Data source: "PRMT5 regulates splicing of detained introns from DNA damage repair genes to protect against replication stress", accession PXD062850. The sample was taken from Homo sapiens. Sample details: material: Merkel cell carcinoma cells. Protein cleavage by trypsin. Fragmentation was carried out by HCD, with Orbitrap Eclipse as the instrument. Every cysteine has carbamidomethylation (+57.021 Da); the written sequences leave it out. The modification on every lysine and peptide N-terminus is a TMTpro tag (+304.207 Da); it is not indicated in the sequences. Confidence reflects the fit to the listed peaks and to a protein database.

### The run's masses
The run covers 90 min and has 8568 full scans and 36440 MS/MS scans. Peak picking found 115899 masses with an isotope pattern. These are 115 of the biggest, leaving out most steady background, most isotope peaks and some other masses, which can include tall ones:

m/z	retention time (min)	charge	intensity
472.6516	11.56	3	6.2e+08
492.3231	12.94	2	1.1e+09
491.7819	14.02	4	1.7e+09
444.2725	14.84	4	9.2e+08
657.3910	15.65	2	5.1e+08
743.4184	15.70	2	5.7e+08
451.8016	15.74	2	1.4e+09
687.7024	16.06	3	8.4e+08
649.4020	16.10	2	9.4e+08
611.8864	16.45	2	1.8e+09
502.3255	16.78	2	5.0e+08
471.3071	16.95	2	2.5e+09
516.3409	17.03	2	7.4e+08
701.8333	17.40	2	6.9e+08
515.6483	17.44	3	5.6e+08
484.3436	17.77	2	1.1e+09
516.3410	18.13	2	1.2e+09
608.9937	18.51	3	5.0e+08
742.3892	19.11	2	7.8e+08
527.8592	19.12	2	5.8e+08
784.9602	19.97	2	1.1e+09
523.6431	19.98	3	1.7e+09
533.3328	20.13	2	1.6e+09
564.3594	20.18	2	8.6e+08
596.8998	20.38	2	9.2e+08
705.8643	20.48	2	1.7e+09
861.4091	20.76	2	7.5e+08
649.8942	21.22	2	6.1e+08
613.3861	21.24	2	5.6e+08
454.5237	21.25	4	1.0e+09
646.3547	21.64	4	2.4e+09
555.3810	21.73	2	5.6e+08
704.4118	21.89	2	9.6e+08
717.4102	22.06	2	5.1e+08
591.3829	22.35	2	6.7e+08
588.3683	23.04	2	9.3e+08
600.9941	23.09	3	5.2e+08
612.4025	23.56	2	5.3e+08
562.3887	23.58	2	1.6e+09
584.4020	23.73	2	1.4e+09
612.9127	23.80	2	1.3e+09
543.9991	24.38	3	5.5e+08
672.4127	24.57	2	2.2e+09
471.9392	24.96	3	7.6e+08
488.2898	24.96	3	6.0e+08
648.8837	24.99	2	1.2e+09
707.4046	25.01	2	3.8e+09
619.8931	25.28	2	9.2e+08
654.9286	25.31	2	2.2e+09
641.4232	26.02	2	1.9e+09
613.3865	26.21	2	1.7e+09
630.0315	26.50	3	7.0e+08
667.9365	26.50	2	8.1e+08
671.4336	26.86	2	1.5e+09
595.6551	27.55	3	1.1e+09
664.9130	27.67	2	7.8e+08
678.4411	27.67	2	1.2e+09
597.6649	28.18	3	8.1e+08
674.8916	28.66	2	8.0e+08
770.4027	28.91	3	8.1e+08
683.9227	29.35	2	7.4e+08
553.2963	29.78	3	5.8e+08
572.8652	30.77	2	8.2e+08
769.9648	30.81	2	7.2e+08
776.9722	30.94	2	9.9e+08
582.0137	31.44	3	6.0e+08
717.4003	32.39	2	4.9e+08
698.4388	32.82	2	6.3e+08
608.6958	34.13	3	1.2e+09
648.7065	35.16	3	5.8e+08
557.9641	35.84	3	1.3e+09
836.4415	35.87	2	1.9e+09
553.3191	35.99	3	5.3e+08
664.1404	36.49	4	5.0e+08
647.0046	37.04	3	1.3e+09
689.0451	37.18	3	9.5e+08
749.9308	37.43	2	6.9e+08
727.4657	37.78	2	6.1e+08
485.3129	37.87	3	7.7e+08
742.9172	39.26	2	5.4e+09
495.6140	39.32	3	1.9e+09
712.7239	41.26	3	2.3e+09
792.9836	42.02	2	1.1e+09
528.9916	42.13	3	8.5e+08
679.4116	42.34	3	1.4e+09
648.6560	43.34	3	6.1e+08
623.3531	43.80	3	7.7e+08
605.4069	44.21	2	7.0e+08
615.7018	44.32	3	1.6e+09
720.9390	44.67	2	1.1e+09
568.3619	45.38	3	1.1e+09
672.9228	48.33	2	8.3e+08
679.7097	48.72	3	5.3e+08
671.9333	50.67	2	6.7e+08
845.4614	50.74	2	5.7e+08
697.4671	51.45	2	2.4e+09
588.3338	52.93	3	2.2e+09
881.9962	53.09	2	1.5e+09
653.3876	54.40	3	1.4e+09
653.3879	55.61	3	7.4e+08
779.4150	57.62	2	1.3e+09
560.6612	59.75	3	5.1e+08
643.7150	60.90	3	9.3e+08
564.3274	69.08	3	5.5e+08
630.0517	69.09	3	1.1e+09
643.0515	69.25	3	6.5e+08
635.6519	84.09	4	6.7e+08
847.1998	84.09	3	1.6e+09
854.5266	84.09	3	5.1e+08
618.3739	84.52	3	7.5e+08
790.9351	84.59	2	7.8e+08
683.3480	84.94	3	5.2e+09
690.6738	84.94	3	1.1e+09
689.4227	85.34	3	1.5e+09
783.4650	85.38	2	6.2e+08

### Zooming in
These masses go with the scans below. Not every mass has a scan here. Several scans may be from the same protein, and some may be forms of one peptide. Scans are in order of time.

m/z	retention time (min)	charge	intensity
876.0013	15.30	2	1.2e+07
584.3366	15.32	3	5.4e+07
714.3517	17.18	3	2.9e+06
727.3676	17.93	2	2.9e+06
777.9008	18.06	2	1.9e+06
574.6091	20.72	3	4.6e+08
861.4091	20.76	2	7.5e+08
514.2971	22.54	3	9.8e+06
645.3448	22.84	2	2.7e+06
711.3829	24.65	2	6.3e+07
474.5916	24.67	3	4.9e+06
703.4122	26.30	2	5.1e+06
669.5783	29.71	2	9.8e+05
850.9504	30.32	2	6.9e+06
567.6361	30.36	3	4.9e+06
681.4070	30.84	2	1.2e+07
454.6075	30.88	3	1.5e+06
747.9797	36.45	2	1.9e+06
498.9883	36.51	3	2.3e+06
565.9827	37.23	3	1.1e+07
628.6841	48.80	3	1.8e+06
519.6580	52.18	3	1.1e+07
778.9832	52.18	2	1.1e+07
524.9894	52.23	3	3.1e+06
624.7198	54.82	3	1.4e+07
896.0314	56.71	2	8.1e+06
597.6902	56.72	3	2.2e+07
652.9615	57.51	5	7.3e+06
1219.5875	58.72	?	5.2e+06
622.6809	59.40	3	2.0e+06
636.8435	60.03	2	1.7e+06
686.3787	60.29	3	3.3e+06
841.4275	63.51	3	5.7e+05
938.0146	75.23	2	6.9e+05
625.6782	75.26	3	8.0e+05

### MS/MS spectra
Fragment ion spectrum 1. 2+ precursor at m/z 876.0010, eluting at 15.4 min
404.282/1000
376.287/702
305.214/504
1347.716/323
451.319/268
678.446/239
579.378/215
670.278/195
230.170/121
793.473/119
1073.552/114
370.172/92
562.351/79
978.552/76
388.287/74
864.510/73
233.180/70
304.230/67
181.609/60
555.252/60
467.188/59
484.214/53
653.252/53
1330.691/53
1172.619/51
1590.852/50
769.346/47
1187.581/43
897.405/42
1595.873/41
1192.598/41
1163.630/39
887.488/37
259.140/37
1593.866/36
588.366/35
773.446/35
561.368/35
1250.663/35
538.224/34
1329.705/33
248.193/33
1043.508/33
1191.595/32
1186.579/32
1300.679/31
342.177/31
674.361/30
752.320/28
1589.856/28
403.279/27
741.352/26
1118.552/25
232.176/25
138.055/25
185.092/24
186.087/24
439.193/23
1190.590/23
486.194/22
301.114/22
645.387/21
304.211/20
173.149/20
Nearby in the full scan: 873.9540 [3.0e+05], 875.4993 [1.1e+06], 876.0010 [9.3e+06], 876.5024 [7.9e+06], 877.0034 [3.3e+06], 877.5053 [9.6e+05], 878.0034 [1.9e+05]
Potential peptides: {"VPSGQNADVQK": 0.99}
Labelled peaks: internal PS = 185.092 | internal GQ = 186.087 | internal NAD = 301.114 | cleaved tag = 305.214 | internal PSGQ = 370.172 | a_1 = 376.287 | b_1 = 404.282 | y_1 = 451.319 | internal PSGQN = 484.214 | internal PSGQNA = 555.252 | y_2-H2O = 561.368 | y_2-NH3 = 562.351 | y_2 = 579.378 | b_3 = 588.366 | b_4 = 645.387 | y_10++ = 674.361 | y_3 = 678.446 | b_5 = 773.446 | y_4 = 793.473 | y_5 = 864.510 | b_6 = 887.488 | y_6 = 978.552 | b_8 = 1073.552 | y_8 = 1163.630 | b_9 = 1172.619 | y_9 = 1250.663 | b_10 = 1300.679 | y_10-H2O = 1329.705 | y_10-NH3 = 1330.691 | y_10 = 1347.716

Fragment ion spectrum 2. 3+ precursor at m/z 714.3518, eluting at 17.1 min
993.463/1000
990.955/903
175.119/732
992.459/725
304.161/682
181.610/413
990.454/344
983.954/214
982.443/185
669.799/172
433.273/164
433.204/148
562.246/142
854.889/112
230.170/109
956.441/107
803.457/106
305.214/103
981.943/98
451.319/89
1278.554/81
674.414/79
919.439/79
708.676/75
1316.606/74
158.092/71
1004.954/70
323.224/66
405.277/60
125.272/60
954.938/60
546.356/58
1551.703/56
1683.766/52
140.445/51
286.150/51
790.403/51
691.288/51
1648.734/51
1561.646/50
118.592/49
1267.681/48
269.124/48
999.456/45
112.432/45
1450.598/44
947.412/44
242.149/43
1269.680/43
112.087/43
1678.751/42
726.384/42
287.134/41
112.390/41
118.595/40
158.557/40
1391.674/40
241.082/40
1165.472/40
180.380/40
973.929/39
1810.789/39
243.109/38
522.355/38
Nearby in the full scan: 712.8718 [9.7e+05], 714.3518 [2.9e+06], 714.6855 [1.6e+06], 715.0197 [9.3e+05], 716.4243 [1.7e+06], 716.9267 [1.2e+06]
Potential peptides: no confident match

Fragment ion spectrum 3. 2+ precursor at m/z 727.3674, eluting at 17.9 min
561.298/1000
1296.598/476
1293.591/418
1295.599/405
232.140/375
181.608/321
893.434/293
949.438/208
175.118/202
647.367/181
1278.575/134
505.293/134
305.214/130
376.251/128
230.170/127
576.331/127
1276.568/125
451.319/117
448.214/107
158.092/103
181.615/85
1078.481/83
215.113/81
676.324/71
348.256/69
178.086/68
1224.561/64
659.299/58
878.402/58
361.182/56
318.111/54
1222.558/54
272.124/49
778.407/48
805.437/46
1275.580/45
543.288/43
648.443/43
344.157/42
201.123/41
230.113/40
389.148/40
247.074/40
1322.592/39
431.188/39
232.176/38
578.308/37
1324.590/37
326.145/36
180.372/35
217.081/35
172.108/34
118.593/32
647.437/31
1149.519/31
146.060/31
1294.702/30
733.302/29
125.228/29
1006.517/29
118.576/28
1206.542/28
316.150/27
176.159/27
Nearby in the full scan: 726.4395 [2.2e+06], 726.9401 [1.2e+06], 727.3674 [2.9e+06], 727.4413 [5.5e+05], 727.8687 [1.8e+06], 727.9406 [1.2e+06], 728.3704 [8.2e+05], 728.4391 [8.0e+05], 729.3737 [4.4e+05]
Potential peptides: {"AEAAMDISEGR": 0.99}
Labelled peaks: y_1-NH3 = 158.092 | y_1 = 175.118 | internal IS = 201.123 | y_2-NH3 = 215.113 | internal SE = 217.081 | y_2 = 232.140 | internal MD = 247.074 | internal EAA = 272.124 | cleaved tag = 305.214 | internal DIS = 316.150 | internal AMD = 318.111 | y_3-NH3 = 344.157 | a_1 = 348.256 | y_3 = 361.182 | b_1 = 376.251 | internal AAMD = 389.148 | y_4-NH3 = 431.188 | y_4 = 448.214 | b_2 = 505.293 | y_5-H2O = 543.288 | y_5 = 561.298 | b_3 = 576.331 | b_4 = 647.367 | y_6-NH3 = 659.299 | y_6 = 676.324 | b_5 = 778.407 | y_8 = 878.402 | b_6 = 893.434 | y_9 = 949.438 | b_7 = 1006.517 | y_10 = 1078.481

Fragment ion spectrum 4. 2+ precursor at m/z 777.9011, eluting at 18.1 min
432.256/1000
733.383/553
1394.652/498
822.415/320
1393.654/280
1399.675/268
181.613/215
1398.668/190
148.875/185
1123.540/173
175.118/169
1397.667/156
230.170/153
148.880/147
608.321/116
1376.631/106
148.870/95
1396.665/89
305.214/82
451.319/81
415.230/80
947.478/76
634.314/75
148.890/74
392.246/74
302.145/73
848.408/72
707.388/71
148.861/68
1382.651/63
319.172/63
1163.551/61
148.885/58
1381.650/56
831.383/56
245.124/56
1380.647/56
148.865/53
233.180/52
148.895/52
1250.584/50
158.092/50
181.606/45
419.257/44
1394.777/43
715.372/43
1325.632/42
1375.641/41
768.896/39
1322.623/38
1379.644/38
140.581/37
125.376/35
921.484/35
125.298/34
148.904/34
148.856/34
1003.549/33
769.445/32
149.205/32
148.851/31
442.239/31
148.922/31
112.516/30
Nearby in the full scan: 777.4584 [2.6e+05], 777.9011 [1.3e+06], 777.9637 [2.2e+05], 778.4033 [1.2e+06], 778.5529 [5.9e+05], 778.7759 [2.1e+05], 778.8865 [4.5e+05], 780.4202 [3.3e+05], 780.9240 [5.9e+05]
Potential peptides: {"SSEVDVSDLGSR": 0.99}
Labelled peaks: y_1-NH3 = 158.092 | y_1 = 175.118 | y_2-NH3 = 245.124 | y_3-NH3 = 302.145 | cleaved tag = 305.214 | y_3 = 319.172 | b_1 = 392.246 | y_4-NH3 = 415.230 | y_4 = 432.256 | b_3 = 608.321 | y_6 = 634.314 | b_4 = 707.388 | y_7-H2O = 715.372 | y_7 = 733.383 | p-H2O++ = 768.896 | b_5 = 822.415 | y_8-NH3 = 831.383 | y_8 = 848.408 | b_6 = 921.484 | y_9 = 947.478 | b_8 = 1123.540 | y_11 = 1163.551

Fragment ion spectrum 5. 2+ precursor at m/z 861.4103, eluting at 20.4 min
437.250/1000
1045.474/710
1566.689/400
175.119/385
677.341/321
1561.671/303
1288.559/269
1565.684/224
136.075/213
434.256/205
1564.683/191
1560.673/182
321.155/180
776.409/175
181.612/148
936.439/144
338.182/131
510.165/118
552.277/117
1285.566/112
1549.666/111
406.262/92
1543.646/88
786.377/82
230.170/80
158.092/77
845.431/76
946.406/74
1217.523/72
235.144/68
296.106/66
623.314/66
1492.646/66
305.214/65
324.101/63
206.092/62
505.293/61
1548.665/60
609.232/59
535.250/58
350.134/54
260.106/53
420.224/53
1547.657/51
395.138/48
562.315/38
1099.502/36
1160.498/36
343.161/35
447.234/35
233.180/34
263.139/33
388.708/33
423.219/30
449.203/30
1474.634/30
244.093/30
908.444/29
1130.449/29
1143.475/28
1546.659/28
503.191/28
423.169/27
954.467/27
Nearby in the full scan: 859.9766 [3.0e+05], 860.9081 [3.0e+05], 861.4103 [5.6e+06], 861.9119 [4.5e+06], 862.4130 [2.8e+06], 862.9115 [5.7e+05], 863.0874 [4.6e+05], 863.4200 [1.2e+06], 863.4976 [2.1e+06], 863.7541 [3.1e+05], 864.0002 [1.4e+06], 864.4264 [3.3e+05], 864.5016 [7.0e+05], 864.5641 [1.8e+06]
Potential peptides: {"EAGDVCYADVYR": 0.99}
Labelled peaks: immonium Y = 136.075 | y_1-NH3 = 158.092 | y_1 = 175.119 | internal VY-CO = 235.144 | internal AGD = 244.093 | internal VC = 260.106 | internal VY = 263.139 | internal CY-CO = 296.106 | cleaved tag = 305.214 | y_2-NH3 = 321.155 | internal CY = 324.101 | y_2 = 338.182 | internal AGDV = 343.161 | internal YAD = 350.134 | internal CYA = 395.138 | a_1 = 406.262 | y_3-NH3 = 420.224 | internal VCY = 423.169 | b_1 = 434.256 | y_3 = 437.250 | internal YADV = 449.203 | b_2 = 505.293 | internal CYAD = 510.165 | y_4-NH3 = 535.250 | y_4 = 552.277 | b_3 = 562.315 | y_5 = 623.314 | b_4 = 677.341 | b_5 = 776.409 | y_6 = 786.377 | a_6 = 908.444 | b_6 = 936.439 | y_7 = 946.406 | y_8 = 1045.474 | b_7 = 1099.502 | y_9-NH3 = 1143.475 | y_9 = 1160.498 | y_10 = 1217.523 | b_9 = 1285.566 | y_11 = 1288.559

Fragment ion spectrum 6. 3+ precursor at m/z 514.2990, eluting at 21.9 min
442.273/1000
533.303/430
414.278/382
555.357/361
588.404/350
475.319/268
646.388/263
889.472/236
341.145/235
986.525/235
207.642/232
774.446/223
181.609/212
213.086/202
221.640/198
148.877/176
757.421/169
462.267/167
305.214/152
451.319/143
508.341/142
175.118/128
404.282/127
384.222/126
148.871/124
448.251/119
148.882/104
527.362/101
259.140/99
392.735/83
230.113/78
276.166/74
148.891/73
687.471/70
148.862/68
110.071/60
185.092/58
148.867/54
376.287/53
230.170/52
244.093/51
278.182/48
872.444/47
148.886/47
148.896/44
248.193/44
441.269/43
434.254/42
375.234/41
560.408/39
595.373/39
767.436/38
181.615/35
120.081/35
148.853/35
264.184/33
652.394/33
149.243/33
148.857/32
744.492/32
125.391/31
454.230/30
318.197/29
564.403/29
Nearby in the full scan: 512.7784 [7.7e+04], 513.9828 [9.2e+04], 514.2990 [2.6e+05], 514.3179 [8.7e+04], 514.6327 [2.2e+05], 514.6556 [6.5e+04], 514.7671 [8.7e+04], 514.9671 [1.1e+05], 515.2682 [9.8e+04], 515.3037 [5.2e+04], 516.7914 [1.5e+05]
Potential peptides: {"HLPDQLASVTR": 0.99}
Labelled peaks: immonium H = 110.071 | y_1 = 175.118 | internal PD-CO = 185.092 | internal PD = 213.086 | b_1++ = 221.640 | internal DQ = 244.093 | y_2-NH3 = 259.140 | y_2 = 276.166 | b_2++ = 278.182 | cleaved tag = 305.214 | internal PDQ = 341.145 | y_3 = 375.234 | b_4++ = 384.222 | a_1 = 414.278 | b_1 = 442.273 | b_5++ = 448.251 | internal LPDQ = 454.230 | y_4 = 462.267 | a_2 = 527.362 | y_5 = 533.303 | b_2 = 555.357 | y_6 = 646.388 | y_7-NH3 = 757.421 | b_4 = 767.436 | y_7 = 774.446 | y_8-NH3 = 872.444 | y_8 = 889.472 | y_9 = 986.525

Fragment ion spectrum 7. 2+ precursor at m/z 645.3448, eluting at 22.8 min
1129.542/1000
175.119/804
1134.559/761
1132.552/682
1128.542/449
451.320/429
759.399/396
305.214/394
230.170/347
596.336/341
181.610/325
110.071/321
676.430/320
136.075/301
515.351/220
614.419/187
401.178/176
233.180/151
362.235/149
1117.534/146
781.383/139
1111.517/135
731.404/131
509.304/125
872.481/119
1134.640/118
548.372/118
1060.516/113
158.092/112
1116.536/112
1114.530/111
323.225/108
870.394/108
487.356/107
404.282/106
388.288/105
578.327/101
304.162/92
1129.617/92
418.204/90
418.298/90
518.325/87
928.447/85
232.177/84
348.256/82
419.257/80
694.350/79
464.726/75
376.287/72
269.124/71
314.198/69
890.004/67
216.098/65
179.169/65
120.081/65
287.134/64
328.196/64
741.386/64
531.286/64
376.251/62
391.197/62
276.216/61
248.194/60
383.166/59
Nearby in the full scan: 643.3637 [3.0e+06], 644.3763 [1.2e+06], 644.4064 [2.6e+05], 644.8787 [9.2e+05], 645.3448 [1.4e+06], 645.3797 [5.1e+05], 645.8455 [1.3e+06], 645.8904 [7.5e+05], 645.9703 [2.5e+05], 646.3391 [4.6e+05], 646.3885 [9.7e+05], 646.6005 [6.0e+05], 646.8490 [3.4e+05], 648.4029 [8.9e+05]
Potential peptides: {"GFSYLNER": 0.99}
Labelled peaks: immonium F = 120.081 | immonium Y = 136.075 | y_1-NH3 = 158.092 | y_1 = 175.119 | y_2-NH3 = 287.134 | y_2 = 304.162 | cleaved tag = 305.214 | b_1 = 362.235 | y_6++ = 391.197 | y_3-NH3 = 401.178 | y_3 = 418.204 | y_7++ = 464.726 | b_2 = 509.304 | y_4 = 531.286 | b_3-H2O = 578.327 | b_3 = 596.336 | y_5 = 694.350 | a_4 = 731.404 | b_4-H2O = 741.386 | b_4 = 759.399 | y_6 = 781.383 | b_5 = 872.481 | y_7 = 928.447

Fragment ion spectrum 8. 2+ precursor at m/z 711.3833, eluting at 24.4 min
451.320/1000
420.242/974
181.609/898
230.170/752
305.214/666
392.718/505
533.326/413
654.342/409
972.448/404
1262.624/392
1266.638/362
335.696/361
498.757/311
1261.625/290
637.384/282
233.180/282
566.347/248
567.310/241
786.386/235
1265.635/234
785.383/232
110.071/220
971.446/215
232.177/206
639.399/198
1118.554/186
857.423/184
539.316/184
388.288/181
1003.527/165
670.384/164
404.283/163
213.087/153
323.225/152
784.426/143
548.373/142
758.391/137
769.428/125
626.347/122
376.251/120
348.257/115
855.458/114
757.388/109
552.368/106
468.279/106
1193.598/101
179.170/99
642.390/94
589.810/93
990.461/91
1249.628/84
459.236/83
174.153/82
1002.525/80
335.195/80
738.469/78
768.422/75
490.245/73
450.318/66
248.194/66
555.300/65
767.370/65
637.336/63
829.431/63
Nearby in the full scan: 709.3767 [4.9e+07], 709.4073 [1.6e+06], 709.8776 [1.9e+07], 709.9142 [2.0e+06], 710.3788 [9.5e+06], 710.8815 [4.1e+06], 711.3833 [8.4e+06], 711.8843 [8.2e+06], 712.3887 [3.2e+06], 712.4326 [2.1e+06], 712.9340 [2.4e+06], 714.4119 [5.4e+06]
Potential peptides: {"DFSMADK": 0.99}
Labelled peaks: cleaved tag = 305.214 | b_1 = 420.242 | y_1 = 451.320 | a_2 = 539.316 | y_2 = 566.347 | b_2 = 567.310 | a_3 = 626.347 | y_3 = 637.384 | b_3 = 654.342 | a_4 = 757.388 | b_4-H2O = 767.370 | y_4 = 768.422 | b_4 = 785.383 | b_4 M+1 = 786.386 | y_5 = 855.458 | b_6 = 971.446 | y_6 = 1002.525

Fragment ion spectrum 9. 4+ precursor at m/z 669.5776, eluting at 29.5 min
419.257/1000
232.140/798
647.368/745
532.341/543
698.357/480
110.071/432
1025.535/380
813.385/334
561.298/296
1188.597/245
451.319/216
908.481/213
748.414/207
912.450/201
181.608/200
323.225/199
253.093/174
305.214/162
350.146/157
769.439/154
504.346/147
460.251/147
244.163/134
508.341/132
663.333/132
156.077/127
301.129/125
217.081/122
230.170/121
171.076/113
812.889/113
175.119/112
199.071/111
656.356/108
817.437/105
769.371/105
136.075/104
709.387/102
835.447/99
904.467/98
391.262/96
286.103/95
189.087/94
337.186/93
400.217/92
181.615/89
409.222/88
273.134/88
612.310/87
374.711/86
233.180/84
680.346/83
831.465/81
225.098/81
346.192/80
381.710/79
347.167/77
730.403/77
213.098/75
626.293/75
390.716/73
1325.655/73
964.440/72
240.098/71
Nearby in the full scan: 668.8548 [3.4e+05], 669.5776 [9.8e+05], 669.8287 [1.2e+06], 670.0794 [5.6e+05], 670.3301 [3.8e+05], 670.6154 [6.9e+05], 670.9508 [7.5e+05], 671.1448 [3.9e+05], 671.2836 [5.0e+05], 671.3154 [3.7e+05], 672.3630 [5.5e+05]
Potential peptides: no peptide assigned

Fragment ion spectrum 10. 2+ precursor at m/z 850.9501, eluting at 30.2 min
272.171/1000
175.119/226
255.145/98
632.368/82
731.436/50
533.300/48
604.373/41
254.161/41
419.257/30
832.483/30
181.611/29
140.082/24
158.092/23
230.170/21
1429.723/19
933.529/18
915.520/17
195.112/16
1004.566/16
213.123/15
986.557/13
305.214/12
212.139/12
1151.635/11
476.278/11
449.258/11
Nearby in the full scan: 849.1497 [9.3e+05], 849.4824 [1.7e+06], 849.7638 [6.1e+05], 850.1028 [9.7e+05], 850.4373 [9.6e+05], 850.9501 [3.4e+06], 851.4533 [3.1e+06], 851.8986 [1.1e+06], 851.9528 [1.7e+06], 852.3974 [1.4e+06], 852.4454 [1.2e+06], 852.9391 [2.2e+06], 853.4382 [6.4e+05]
Potential peptides: {"NGGVVTTAFYDPR": 0.99}
Labelled peaks: y_1-NH3 = 158.092 | y_1 = 175.119 | y_2-H2O = 254.161 | y_2-NH3 = 255.145 | y_2 = 272.171 | cleaved tag = 305.214 | b_1 = 419.257 | b_2 = 476.278 | b_3 = 533.300 | a_4 = 604.373 | b_4 = 632.368 | b_5 = 731.436 | b_6 = 832.483 | b_7-H2O = 915.520 | b_7 = 933.529 | b_8-H2O = 986.557 | b_8 = 1004.566 | b_9 = 1151.635 | b_11 = 1429.723

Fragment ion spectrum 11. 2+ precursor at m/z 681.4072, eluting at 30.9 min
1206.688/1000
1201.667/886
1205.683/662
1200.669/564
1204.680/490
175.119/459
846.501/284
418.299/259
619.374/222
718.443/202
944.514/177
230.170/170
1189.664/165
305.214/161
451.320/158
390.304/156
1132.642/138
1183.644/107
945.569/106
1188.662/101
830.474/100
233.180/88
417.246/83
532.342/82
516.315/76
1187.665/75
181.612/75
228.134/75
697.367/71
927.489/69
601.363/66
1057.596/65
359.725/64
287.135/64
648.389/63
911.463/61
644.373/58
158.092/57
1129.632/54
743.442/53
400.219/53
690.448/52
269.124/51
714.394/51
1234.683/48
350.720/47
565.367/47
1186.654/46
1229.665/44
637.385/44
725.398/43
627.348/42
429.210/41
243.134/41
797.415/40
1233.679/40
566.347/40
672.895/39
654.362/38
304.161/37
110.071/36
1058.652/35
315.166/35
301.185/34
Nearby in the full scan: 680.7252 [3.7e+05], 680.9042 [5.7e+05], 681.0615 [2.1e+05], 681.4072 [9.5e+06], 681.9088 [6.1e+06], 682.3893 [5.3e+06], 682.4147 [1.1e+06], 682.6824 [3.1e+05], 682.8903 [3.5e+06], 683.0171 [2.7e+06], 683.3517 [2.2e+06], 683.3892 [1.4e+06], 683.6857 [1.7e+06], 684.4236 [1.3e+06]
Potential peptides: {"LNSVQVLER": 0.99}
Labelled peaks: y_1-NH3 = 158.092 | y_1 = 175.119 | y_2-NH3 = 287.135 | y_2 = 304.161 | cleaved tag = 305.214 | internal SVQ = 315.166 | a_1 = 390.304 | y_3-NH3 = 400.219 | y_3 = 417.246 | b_1 = 418.299 | internal NSVQ = 429.210 | y_4 = 516.315 | b_2 = 532.342 | b_3-H2O = 601.363 | b_3 = 619.374 | y_5-NH3 = 627.348 | y_5 = 644.373 | p-NH3++ = 672.895 | a_4 = 690.448 | b_4 = 718.443 | y_6 = 743.442 | y_7 = 830.474 | b_5 = 846.501 | y_8-NH3 = 927.489 | y_8 = 944.514 | b_6 = 945.569 | b_7 = 1058.652

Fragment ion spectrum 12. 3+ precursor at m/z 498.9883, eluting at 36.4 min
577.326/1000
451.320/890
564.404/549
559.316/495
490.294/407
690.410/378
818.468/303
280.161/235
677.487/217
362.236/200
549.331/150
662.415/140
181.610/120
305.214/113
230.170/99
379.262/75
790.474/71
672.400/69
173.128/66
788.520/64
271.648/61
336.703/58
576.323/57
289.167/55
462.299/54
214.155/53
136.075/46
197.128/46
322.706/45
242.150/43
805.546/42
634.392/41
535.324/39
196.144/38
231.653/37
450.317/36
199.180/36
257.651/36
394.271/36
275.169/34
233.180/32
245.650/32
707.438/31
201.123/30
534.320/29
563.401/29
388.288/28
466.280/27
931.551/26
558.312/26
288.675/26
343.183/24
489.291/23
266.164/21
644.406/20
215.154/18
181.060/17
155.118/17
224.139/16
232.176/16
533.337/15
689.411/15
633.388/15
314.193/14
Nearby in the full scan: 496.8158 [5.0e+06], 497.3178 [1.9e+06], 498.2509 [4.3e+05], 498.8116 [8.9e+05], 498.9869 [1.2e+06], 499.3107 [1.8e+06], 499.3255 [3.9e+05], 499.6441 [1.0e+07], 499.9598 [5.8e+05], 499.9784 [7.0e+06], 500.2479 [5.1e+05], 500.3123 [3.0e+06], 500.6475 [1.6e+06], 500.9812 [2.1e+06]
Potential peptides: {"GQSLQLLK": 0.99}
Labelled peaks: internal SL-CO = 173.128 | internal SL = 201.123 | internal LQ-CO = 214.155 | internal LQ = 242.150 | cleaved tag = 305.214 | b_1 = 362.236 | y_1 = 451.320 | a_2 = 462.299 | b_2 = 490.294 | a_3 = 549.331 | b_3-H2O = 559.316 | y_2 = 564.404 | b_3 = 577.326 | a_4 = 662.415 | b_4-H2O = 672.400 | y_3 = 677.487 | b_4 = 690.410 | y_4-NH3 = 788.520 | a_5 = 790.474 | y_4 = 805.546 | b_5 = 818.468 | b_6 = 931.551

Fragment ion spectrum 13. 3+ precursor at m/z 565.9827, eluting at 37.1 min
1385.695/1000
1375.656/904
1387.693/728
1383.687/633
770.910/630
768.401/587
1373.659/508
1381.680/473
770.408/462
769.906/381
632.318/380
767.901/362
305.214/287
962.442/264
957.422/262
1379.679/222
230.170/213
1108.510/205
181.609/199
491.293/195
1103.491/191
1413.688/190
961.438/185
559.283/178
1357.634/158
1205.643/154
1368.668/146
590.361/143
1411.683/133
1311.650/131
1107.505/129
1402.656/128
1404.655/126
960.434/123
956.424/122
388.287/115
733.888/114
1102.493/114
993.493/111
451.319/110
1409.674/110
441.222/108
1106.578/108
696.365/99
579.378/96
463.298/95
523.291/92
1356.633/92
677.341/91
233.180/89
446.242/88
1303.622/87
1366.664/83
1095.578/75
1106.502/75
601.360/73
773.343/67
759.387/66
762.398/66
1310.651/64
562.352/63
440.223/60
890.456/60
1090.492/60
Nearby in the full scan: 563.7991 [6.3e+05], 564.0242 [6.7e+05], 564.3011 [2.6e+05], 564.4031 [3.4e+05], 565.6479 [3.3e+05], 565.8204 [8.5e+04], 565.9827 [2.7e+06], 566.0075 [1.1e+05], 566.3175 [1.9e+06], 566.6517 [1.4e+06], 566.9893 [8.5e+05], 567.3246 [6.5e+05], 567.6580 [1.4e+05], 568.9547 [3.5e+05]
Potential peptides: {"WVIYNDQK + a sodium ion in place of a proton (+21.982 Da) (site open)": 0.40, "other": 0.60}
Labelled peaks: cleaved tag = 305.214 | y_1 = 451.319 | a_1 = 463.298 | b_1 = 491.293 | y_2-NH3 = 562.352 | y_2 = 579.378 | b_2 = 590.361 | y_5 = 993.493 | y_6 = 1106.578 | y_7 = 1205.643

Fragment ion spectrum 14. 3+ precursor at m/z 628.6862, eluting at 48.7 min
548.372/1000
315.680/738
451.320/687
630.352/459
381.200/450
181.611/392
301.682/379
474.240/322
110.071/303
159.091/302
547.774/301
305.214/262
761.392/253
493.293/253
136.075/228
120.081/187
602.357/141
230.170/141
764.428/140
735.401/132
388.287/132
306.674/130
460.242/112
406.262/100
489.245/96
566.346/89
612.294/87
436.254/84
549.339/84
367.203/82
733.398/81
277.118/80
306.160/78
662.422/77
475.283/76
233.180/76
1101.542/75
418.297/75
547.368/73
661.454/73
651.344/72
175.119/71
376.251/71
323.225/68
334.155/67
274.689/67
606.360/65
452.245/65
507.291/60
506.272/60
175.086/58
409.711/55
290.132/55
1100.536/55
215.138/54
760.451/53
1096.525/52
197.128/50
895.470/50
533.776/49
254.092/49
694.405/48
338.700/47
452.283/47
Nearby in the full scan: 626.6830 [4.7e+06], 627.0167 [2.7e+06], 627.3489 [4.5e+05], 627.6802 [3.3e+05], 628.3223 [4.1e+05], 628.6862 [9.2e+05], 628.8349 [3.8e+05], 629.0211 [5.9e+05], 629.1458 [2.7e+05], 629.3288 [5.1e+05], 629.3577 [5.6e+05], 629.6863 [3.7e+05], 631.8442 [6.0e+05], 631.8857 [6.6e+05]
Potential peptides: {"TSHMWFEIPK": 0.99}
Labelled peaks: immonium H = 110.071 | immonium F = 120.081 | immonium W = 159.091 | y_2++ = 274.689 | internal FE = 277.118 | cleaved tag = 305.214 | internal WF-CO = 306.160 | b_3-H2O++ = 306.674 | b_3++ = 315.680 | internal WF = 334.155 | b_4++ = 381.200 | b_1 = 406.262 | y_1 = 451.320 | b_5++ = 474.240 | b_2-H2O = 475.283 | b_2 = 493.293 | b_6++ = 547.774 | y_2 = 548.372 | a_3 = 602.357 | b_7++ = 612.294 | b_3 = 630.352 | y_3 = 661.454 | a_4 = 733.398 | b_4 = 761.392

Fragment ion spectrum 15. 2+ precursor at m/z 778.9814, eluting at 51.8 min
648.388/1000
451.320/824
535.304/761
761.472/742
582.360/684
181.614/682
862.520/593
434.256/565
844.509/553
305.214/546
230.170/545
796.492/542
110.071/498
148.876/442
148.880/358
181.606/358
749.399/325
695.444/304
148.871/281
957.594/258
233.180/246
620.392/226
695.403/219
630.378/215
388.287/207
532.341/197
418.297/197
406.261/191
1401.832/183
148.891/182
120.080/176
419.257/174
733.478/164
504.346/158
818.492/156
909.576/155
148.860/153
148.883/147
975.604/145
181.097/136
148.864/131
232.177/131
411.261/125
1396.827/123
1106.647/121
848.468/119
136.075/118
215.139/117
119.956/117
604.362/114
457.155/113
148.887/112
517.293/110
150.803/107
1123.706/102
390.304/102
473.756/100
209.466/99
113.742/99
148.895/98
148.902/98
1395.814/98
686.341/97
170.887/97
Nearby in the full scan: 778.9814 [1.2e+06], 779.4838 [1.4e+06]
Potential peptides: {"ETLITIMK": 0.99}
Labelled peaks: internal TL = 215.139 | cleaved tag = 305.214 | a_1 = 406.261 | b_1 = 434.256 | y_1 = 451.320 | b_2-H2O = 517.293 | b_2 = 535.304 | y_2 = 582.360 | a_3 = 620.392 | b_3-H2O = 630.378 | b_3 = 648.388 | y_3 = 695.444 | a_4 = 733.478 | b_4 = 761.472 | y_4 = 796.492 | b_5-H2O = 844.509 | b_5 = 862.520 | y_5 = 909.576 | b_6-H2O = 957.594 | b_6 = 975.604 | b_7 = 1106.647 | y_7 = 1123.706

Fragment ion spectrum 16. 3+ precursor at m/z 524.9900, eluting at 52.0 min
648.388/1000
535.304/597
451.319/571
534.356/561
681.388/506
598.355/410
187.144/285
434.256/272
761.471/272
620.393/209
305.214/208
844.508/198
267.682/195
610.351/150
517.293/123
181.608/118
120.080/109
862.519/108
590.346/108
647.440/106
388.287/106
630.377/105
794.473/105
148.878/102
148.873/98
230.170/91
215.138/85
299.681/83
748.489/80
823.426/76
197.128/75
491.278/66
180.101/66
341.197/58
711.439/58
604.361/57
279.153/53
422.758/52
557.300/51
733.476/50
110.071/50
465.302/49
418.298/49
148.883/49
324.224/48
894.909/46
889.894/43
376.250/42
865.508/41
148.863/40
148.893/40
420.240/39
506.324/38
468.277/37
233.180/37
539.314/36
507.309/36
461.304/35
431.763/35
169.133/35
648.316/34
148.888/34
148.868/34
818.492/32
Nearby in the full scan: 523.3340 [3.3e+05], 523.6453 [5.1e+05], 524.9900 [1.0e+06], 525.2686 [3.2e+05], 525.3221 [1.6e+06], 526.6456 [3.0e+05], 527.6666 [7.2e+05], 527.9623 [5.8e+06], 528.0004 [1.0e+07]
Compared with scan 15, this peptide measures about 16.00 Da heavier. The peaks in common include that scan's b_1, b_2, b_3, b_4, b_5 and y_1. Shifted by that mass: scan 15's y_2 to 598.355, y_3 to 711.439.
Potential peptides: {"ETLITIM(+15.99)K": 0.99}
Labelled peaks: internal TL-CO = 187.144 | internal TL-H2O = 197.128 | internal TL = 215.138 | y_2-CH4SO++ = 267.682 | y_2++ = 299.681 | cleaved tag = 305.214 | b_1 = 434.256 | y_1 = 451.319 | a_2 = 507.309 | b_2-H2O = 517.293 | y_2-CH4SO = 534.356 | b_2 = 535.304 | y_2 = 598.355 | a_3 = 620.393 | b_3-H2O = 630.377 | y_3-CH4SO = 647.440 | b_3 = 648.388 | y_3 = 711.439 | a_4 = 733.476 | y_4-CH4SO = 748.489 | b_4 = 761.471 | y_4-H2O = 794.473 | b_5-H2O = 844.508 | b_5 = 862.519

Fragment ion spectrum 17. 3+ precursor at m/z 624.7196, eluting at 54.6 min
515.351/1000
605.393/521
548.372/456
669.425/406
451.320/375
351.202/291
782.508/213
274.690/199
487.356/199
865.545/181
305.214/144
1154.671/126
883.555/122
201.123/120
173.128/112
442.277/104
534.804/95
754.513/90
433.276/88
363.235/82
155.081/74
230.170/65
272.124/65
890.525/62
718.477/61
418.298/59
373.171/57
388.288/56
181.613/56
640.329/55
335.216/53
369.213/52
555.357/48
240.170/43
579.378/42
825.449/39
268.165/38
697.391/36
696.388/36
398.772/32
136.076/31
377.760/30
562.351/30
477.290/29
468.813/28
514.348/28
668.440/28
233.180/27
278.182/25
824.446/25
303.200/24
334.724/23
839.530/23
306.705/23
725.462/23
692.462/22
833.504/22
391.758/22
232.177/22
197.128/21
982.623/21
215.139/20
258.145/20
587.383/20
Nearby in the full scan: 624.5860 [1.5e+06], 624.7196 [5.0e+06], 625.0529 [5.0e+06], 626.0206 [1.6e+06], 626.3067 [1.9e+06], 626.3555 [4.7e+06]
Potential peptides: {"PLPGITVGDIGPK": 0.99}
Labelled peaks: internal PG = 155.081 | internal TV-CO = 173.128 | internal IT-H2O = 197.128 | internal TV = 201.123 | internal IT = 215.139 | internal TVG = 258.145 | internal LPG = 268.165 | internal VGD = 272.124 | y_2++ = 274.690 | y_3++ = 303.200 | cleaved tag = 305.214 | internal PGIT = 369.213 | internal TVGD = 373.171 | y_1 = 451.320 | a_2 = 487.356 | b_2 = 515.351 | y_2 = 548.372 | y_3-H2O = 587.383 | y_3 = 605.393 | b_4 = 669.425 | y_4 = 718.477 | a_5 = 754.513 | b_5 = 782.508 | y_5 = 833.504 | b_6-H2O = 865.545 | b_6 = 883.555 | y_6 = 890.525 | b_7 = 982.623 | b_9 = 1154.671

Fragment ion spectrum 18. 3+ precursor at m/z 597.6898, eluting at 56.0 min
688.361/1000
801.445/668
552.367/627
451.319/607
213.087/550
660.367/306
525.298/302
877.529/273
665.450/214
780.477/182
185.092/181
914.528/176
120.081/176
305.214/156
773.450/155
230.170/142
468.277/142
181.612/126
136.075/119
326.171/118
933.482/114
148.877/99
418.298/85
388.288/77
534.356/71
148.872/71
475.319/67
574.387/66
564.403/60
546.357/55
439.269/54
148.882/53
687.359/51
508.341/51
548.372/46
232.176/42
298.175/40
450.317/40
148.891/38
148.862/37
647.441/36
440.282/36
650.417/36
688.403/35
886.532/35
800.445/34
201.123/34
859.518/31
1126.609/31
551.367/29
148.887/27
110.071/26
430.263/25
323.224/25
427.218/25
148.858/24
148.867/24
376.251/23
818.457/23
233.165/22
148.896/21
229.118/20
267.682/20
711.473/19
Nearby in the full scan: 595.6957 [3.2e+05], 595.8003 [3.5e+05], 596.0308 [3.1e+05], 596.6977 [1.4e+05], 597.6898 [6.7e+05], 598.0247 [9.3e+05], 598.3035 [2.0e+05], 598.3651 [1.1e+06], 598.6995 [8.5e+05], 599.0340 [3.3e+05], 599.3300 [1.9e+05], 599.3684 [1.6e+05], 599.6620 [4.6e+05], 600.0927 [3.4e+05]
Potential peptides: {"YGYILPDITK": 0.99}
Labelled peaks: immonium Y = 136.075 | internal PD-CO = 185.092 | internal DI-CO = 201.123 | internal PD = 213.087 | internal DI = 229.118 | y_2-H2O++ = 267.682 | cleaved tag = 305.214 | internal LPD = 326.171 | internal PDIT = 427.218 | y_5-H2O++ = 430.263 | y_5++ = 439.269 | a_1 = 440.282 | y_1 = 451.319 | b_1 = 468.277 | b_2 = 525.298 | y_2-H2O = 534.356 | y_2 = 552.367 | y_3-H2O = 647.441 | a_3 = 660.367 | y_3 = 665.450 | b_3 = 688.361 | a_4 = 773.450 | y_4 = 780.477 | b_4 = 801.445 | y_5-H2O = 859.518 | y_5 = 877.529 | a_5 = 886.532 | b_5 = 914.528 | b_7 = 1126.609

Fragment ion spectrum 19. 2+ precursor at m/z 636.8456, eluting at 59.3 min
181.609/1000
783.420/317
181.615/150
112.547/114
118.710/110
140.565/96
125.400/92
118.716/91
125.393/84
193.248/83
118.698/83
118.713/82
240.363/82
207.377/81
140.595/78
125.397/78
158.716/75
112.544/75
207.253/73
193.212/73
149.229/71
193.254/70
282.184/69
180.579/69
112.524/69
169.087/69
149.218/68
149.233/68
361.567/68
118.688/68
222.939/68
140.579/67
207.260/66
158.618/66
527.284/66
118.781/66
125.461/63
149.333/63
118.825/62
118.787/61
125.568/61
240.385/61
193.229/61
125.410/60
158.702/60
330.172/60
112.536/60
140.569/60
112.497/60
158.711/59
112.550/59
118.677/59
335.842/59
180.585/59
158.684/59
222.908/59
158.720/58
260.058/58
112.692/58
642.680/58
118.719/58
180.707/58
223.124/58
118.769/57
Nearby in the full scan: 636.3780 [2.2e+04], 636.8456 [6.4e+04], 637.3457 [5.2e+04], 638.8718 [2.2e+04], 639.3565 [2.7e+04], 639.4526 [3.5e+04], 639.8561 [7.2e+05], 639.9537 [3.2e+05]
Potential peptides: unknown

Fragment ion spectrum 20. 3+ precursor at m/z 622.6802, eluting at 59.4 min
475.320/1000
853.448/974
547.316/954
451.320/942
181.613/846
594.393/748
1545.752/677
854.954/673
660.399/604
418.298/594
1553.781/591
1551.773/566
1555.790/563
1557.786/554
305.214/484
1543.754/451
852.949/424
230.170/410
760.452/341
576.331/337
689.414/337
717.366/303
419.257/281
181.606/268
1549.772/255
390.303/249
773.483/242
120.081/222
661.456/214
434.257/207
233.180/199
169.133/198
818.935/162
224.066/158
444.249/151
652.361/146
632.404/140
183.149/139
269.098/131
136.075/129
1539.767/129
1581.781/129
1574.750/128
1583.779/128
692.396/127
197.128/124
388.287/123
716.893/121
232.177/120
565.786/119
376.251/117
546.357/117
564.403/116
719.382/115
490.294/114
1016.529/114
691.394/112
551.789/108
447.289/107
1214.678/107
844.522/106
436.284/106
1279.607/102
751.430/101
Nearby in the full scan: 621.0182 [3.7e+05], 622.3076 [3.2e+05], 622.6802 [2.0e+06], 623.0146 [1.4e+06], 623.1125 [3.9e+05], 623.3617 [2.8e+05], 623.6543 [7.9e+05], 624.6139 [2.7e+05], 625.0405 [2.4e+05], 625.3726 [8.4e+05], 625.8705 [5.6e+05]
Potential peptides: {"EAFVVEEWVK with a sodium ion in place of a proton (+21.982 Da) (unlocalised)": 0.40, "other": 0.60}
Labelled peaks: immonium F = 120.081 | cleaved tag = 305.214 | b_1 = 434.257 | y_4++ = 444.249 | y_1 = 451.320 | b_3 = 652.361 | y_9++ = 716.893 | b_4 = 751.430 | y_5 = 1016.529 | y_7 = 1214.678

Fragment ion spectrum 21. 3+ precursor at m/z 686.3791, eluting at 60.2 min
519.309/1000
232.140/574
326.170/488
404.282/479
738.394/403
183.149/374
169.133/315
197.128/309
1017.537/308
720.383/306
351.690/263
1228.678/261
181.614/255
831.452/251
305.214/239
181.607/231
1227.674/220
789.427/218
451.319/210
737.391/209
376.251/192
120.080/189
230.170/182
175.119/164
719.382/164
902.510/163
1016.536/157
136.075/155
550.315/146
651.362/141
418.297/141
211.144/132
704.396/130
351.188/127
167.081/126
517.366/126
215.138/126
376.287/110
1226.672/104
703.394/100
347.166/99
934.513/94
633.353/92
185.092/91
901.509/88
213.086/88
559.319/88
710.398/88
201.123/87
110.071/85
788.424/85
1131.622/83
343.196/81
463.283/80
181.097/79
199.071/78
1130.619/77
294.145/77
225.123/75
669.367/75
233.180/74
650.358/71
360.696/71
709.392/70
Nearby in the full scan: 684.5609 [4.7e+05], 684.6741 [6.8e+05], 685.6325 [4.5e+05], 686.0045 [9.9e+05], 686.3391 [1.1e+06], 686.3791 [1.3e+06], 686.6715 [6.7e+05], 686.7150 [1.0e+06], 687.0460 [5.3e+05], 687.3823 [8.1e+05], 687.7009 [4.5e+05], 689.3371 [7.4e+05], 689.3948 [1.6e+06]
Potential peptides: {"VDPSQPIDLTQLVN(+0.98)GR": 0.99}
Labelled peaks: y_1 = 175.119 | y_2 = 232.140 | cleaved tag = 305.214 | internal PID = 326.170 | internal LTQ = 343.196 | y_3 = 347.166 | a_1 = 376.287 | b_1 = 404.282 | b_2 = 519.309 | y_5 = 559.319 | b_4 = 703.394 | y_7 = 788.424 | b_5 = 831.452 | y_8 = 901.509 | y_9 = 1016.536 | y_11 = 1226.672

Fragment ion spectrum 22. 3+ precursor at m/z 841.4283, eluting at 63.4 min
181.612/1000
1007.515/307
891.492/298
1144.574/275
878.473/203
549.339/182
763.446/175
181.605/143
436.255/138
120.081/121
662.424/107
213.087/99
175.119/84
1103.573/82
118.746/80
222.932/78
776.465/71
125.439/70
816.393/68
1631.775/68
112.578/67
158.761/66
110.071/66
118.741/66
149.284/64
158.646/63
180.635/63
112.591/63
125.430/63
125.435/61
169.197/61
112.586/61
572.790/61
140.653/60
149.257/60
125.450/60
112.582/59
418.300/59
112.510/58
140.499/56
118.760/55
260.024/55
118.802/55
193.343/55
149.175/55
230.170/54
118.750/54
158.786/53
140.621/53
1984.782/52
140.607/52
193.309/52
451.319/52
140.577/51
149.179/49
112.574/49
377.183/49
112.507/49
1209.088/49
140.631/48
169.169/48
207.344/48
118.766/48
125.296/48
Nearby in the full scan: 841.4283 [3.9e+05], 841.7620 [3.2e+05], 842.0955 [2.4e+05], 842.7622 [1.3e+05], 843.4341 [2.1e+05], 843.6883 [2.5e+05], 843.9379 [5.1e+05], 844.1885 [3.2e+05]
Potential peptides: {"MILNDPDFQHEDLNFLTR": 0.99}
Labelled peaks: immonium H = 110.071 | immonium F = 120.081 | y_1 = 175.119 | b_1 = 436.255 | b_2 = 549.339 | y_9++ = 572.790 | b_3 = 662.424 | y_6 = 763.446 | b_4 = 776.465 | y_13++ = 816.393 | y_7 = 878.473 | b_5 = 891.492 | y_8 = 1007.515 | b_7 = 1103.573 | y_9 = 1144.574 | y_13 = 1631.775

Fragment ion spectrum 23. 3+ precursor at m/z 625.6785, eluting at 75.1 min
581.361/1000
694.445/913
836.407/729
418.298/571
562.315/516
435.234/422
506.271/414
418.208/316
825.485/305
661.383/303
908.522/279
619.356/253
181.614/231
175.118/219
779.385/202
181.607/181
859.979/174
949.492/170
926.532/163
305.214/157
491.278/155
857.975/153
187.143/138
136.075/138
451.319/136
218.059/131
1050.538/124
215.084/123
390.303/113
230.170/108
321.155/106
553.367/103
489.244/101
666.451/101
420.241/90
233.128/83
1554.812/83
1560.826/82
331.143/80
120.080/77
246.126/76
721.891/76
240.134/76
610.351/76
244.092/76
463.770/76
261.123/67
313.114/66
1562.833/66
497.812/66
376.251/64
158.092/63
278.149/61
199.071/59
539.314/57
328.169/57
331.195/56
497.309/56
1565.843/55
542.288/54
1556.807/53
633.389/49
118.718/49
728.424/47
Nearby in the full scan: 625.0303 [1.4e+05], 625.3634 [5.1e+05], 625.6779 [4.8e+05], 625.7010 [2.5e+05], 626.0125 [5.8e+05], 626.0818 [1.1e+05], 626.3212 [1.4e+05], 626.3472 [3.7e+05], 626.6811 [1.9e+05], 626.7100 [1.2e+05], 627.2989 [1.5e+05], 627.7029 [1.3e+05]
Potential peptides: {"LYIMTLGCLAPYR": 0.99}
Labelled peaks: immonium Y = 136.075 | y_1-NH3 = 158.092 | y_1 = 175.118 | internal GC = 218.059 | internal PY-CO = 233.128 | internal PY = 261.123 | cleaved tag = 305.214 | y_2-NH3 = 321.155 | internal LGC = 331.143 | a_1 = 390.303 | y_3-NH3 = 418.208 | b_1 = 418.298 | y_3 = 435.234 | y_4-NH3 = 489.244 | y_4 = 506.271 | a_2 = 553.367 | b_2 = 581.361 | y_5 = 619.356 | a_3 = 666.451 | b_3 = 694.445 | y_6 = 779.385 | b_4 = 825.485 | y_7 = 836.407 | b_5-H2O = 908.522 | b_5 = 926.532 | y_8 = 949.492 | y_9 = 1050.538

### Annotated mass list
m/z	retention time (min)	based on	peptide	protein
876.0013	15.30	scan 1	VPSGQNADVQK	NAA50
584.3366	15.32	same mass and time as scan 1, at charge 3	VPSGQNADVQK	NAA50
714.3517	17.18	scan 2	not assigned	-
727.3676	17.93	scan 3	AEAAMDISEGR	USP5
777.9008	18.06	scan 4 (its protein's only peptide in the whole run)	SSEVDVSDLGSR	SIGIRR (rests on one peptide)
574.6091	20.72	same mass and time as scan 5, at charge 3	EAGDVCYADVYR	SRSF1
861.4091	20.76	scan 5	EAGDVCYADVYR	SRSF1
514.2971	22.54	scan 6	HLPDQLASVTR	SHPK
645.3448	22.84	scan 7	GFSYLNER	RICTOR
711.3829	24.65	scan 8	DFSMADK	COPB2
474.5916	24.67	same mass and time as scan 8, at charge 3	DFSMADK	COPB2
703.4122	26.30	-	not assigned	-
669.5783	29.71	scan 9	not assigned	-
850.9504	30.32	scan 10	NGGVVTTAFYDPR	MRPL15
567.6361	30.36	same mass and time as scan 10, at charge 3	NGGVVTTAFYDPR	MRPL15
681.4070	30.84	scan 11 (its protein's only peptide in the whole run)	LNSVQVLER	KCTD15 (or a close relative) (rests on one peptide)
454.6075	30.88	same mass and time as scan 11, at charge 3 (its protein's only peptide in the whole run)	LNSVQVLER	KCTD15 (or a close relative) (rests on one peptide)
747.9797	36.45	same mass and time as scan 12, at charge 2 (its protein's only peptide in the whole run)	GQSLQLLK	DOT1L (rests on one peptide)
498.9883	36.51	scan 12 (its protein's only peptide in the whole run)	GQSLQLLK	DOT1L (rests on one peptide)
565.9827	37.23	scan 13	WVIYNDQK with a sodium ion in place of a proton (+21.982 Da) (unlocalised) (only a guess)	USP5, if the peptide is right
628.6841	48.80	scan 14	TSHMWFEIPK	SHPK
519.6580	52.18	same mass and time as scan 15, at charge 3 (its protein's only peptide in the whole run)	ETLITIMK	SCG3 (rests on one peptide)
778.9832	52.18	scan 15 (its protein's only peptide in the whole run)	ETLITIMK	SCG3 (rests on one peptide)
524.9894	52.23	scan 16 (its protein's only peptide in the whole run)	ETLITIM(+15.99)K	SCG3 (rests on one peptide)
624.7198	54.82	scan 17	PLPGITVGDIGPK	ACOX1
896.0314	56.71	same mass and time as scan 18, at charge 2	YGYILPDITK	MRPL15
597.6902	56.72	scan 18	YGYILPDITK	MRPL15
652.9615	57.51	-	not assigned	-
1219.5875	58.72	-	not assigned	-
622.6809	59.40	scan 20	EAFVVEEWVK and a sodium ion in place of a proton (+21.982 Da), position not fixed by the fragments (only a guess)	COPB2, if the peptide is right
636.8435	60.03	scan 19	not assigned	-
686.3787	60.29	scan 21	VDPSQPIDLTQLVN(+0.98)GR	MRPL15
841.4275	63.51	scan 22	MILNDPDFQHEDLNFLTR	ACOX1
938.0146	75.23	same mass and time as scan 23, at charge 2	LYIMTLGCLAPYR	NAA50
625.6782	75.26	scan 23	LYIMTLGCLAPYR	NAA50

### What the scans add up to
- Scans 1 and 23: 2 peptides of N-alpha-acetyltransferase 50 (NAA50, Q9GZZ1). These scans cover residues 72-84 and 156-166 of its 169 residues.
- Scans 6 and 14: 2 peptides of Sedoheptulokinase (SHPK, Q9UHJ6). These scans cover residues 240-249 and 377-387 of its 478 residues.
- Scans 10, 18 and 21: 3 peptides of Large ribosomal subunit protein uL15m (MRPL15, Q9P015). These scans cover residues 110-125, 170-182 and 240-249 of its 296 residues.
- Scans 17 and 22: 2 peptides of Peroxisomal acyl-coenzyme A oxidase 1 (ACOX1, Q15067). These scans cover residues 39-56 and 217-229 of its 660 residues.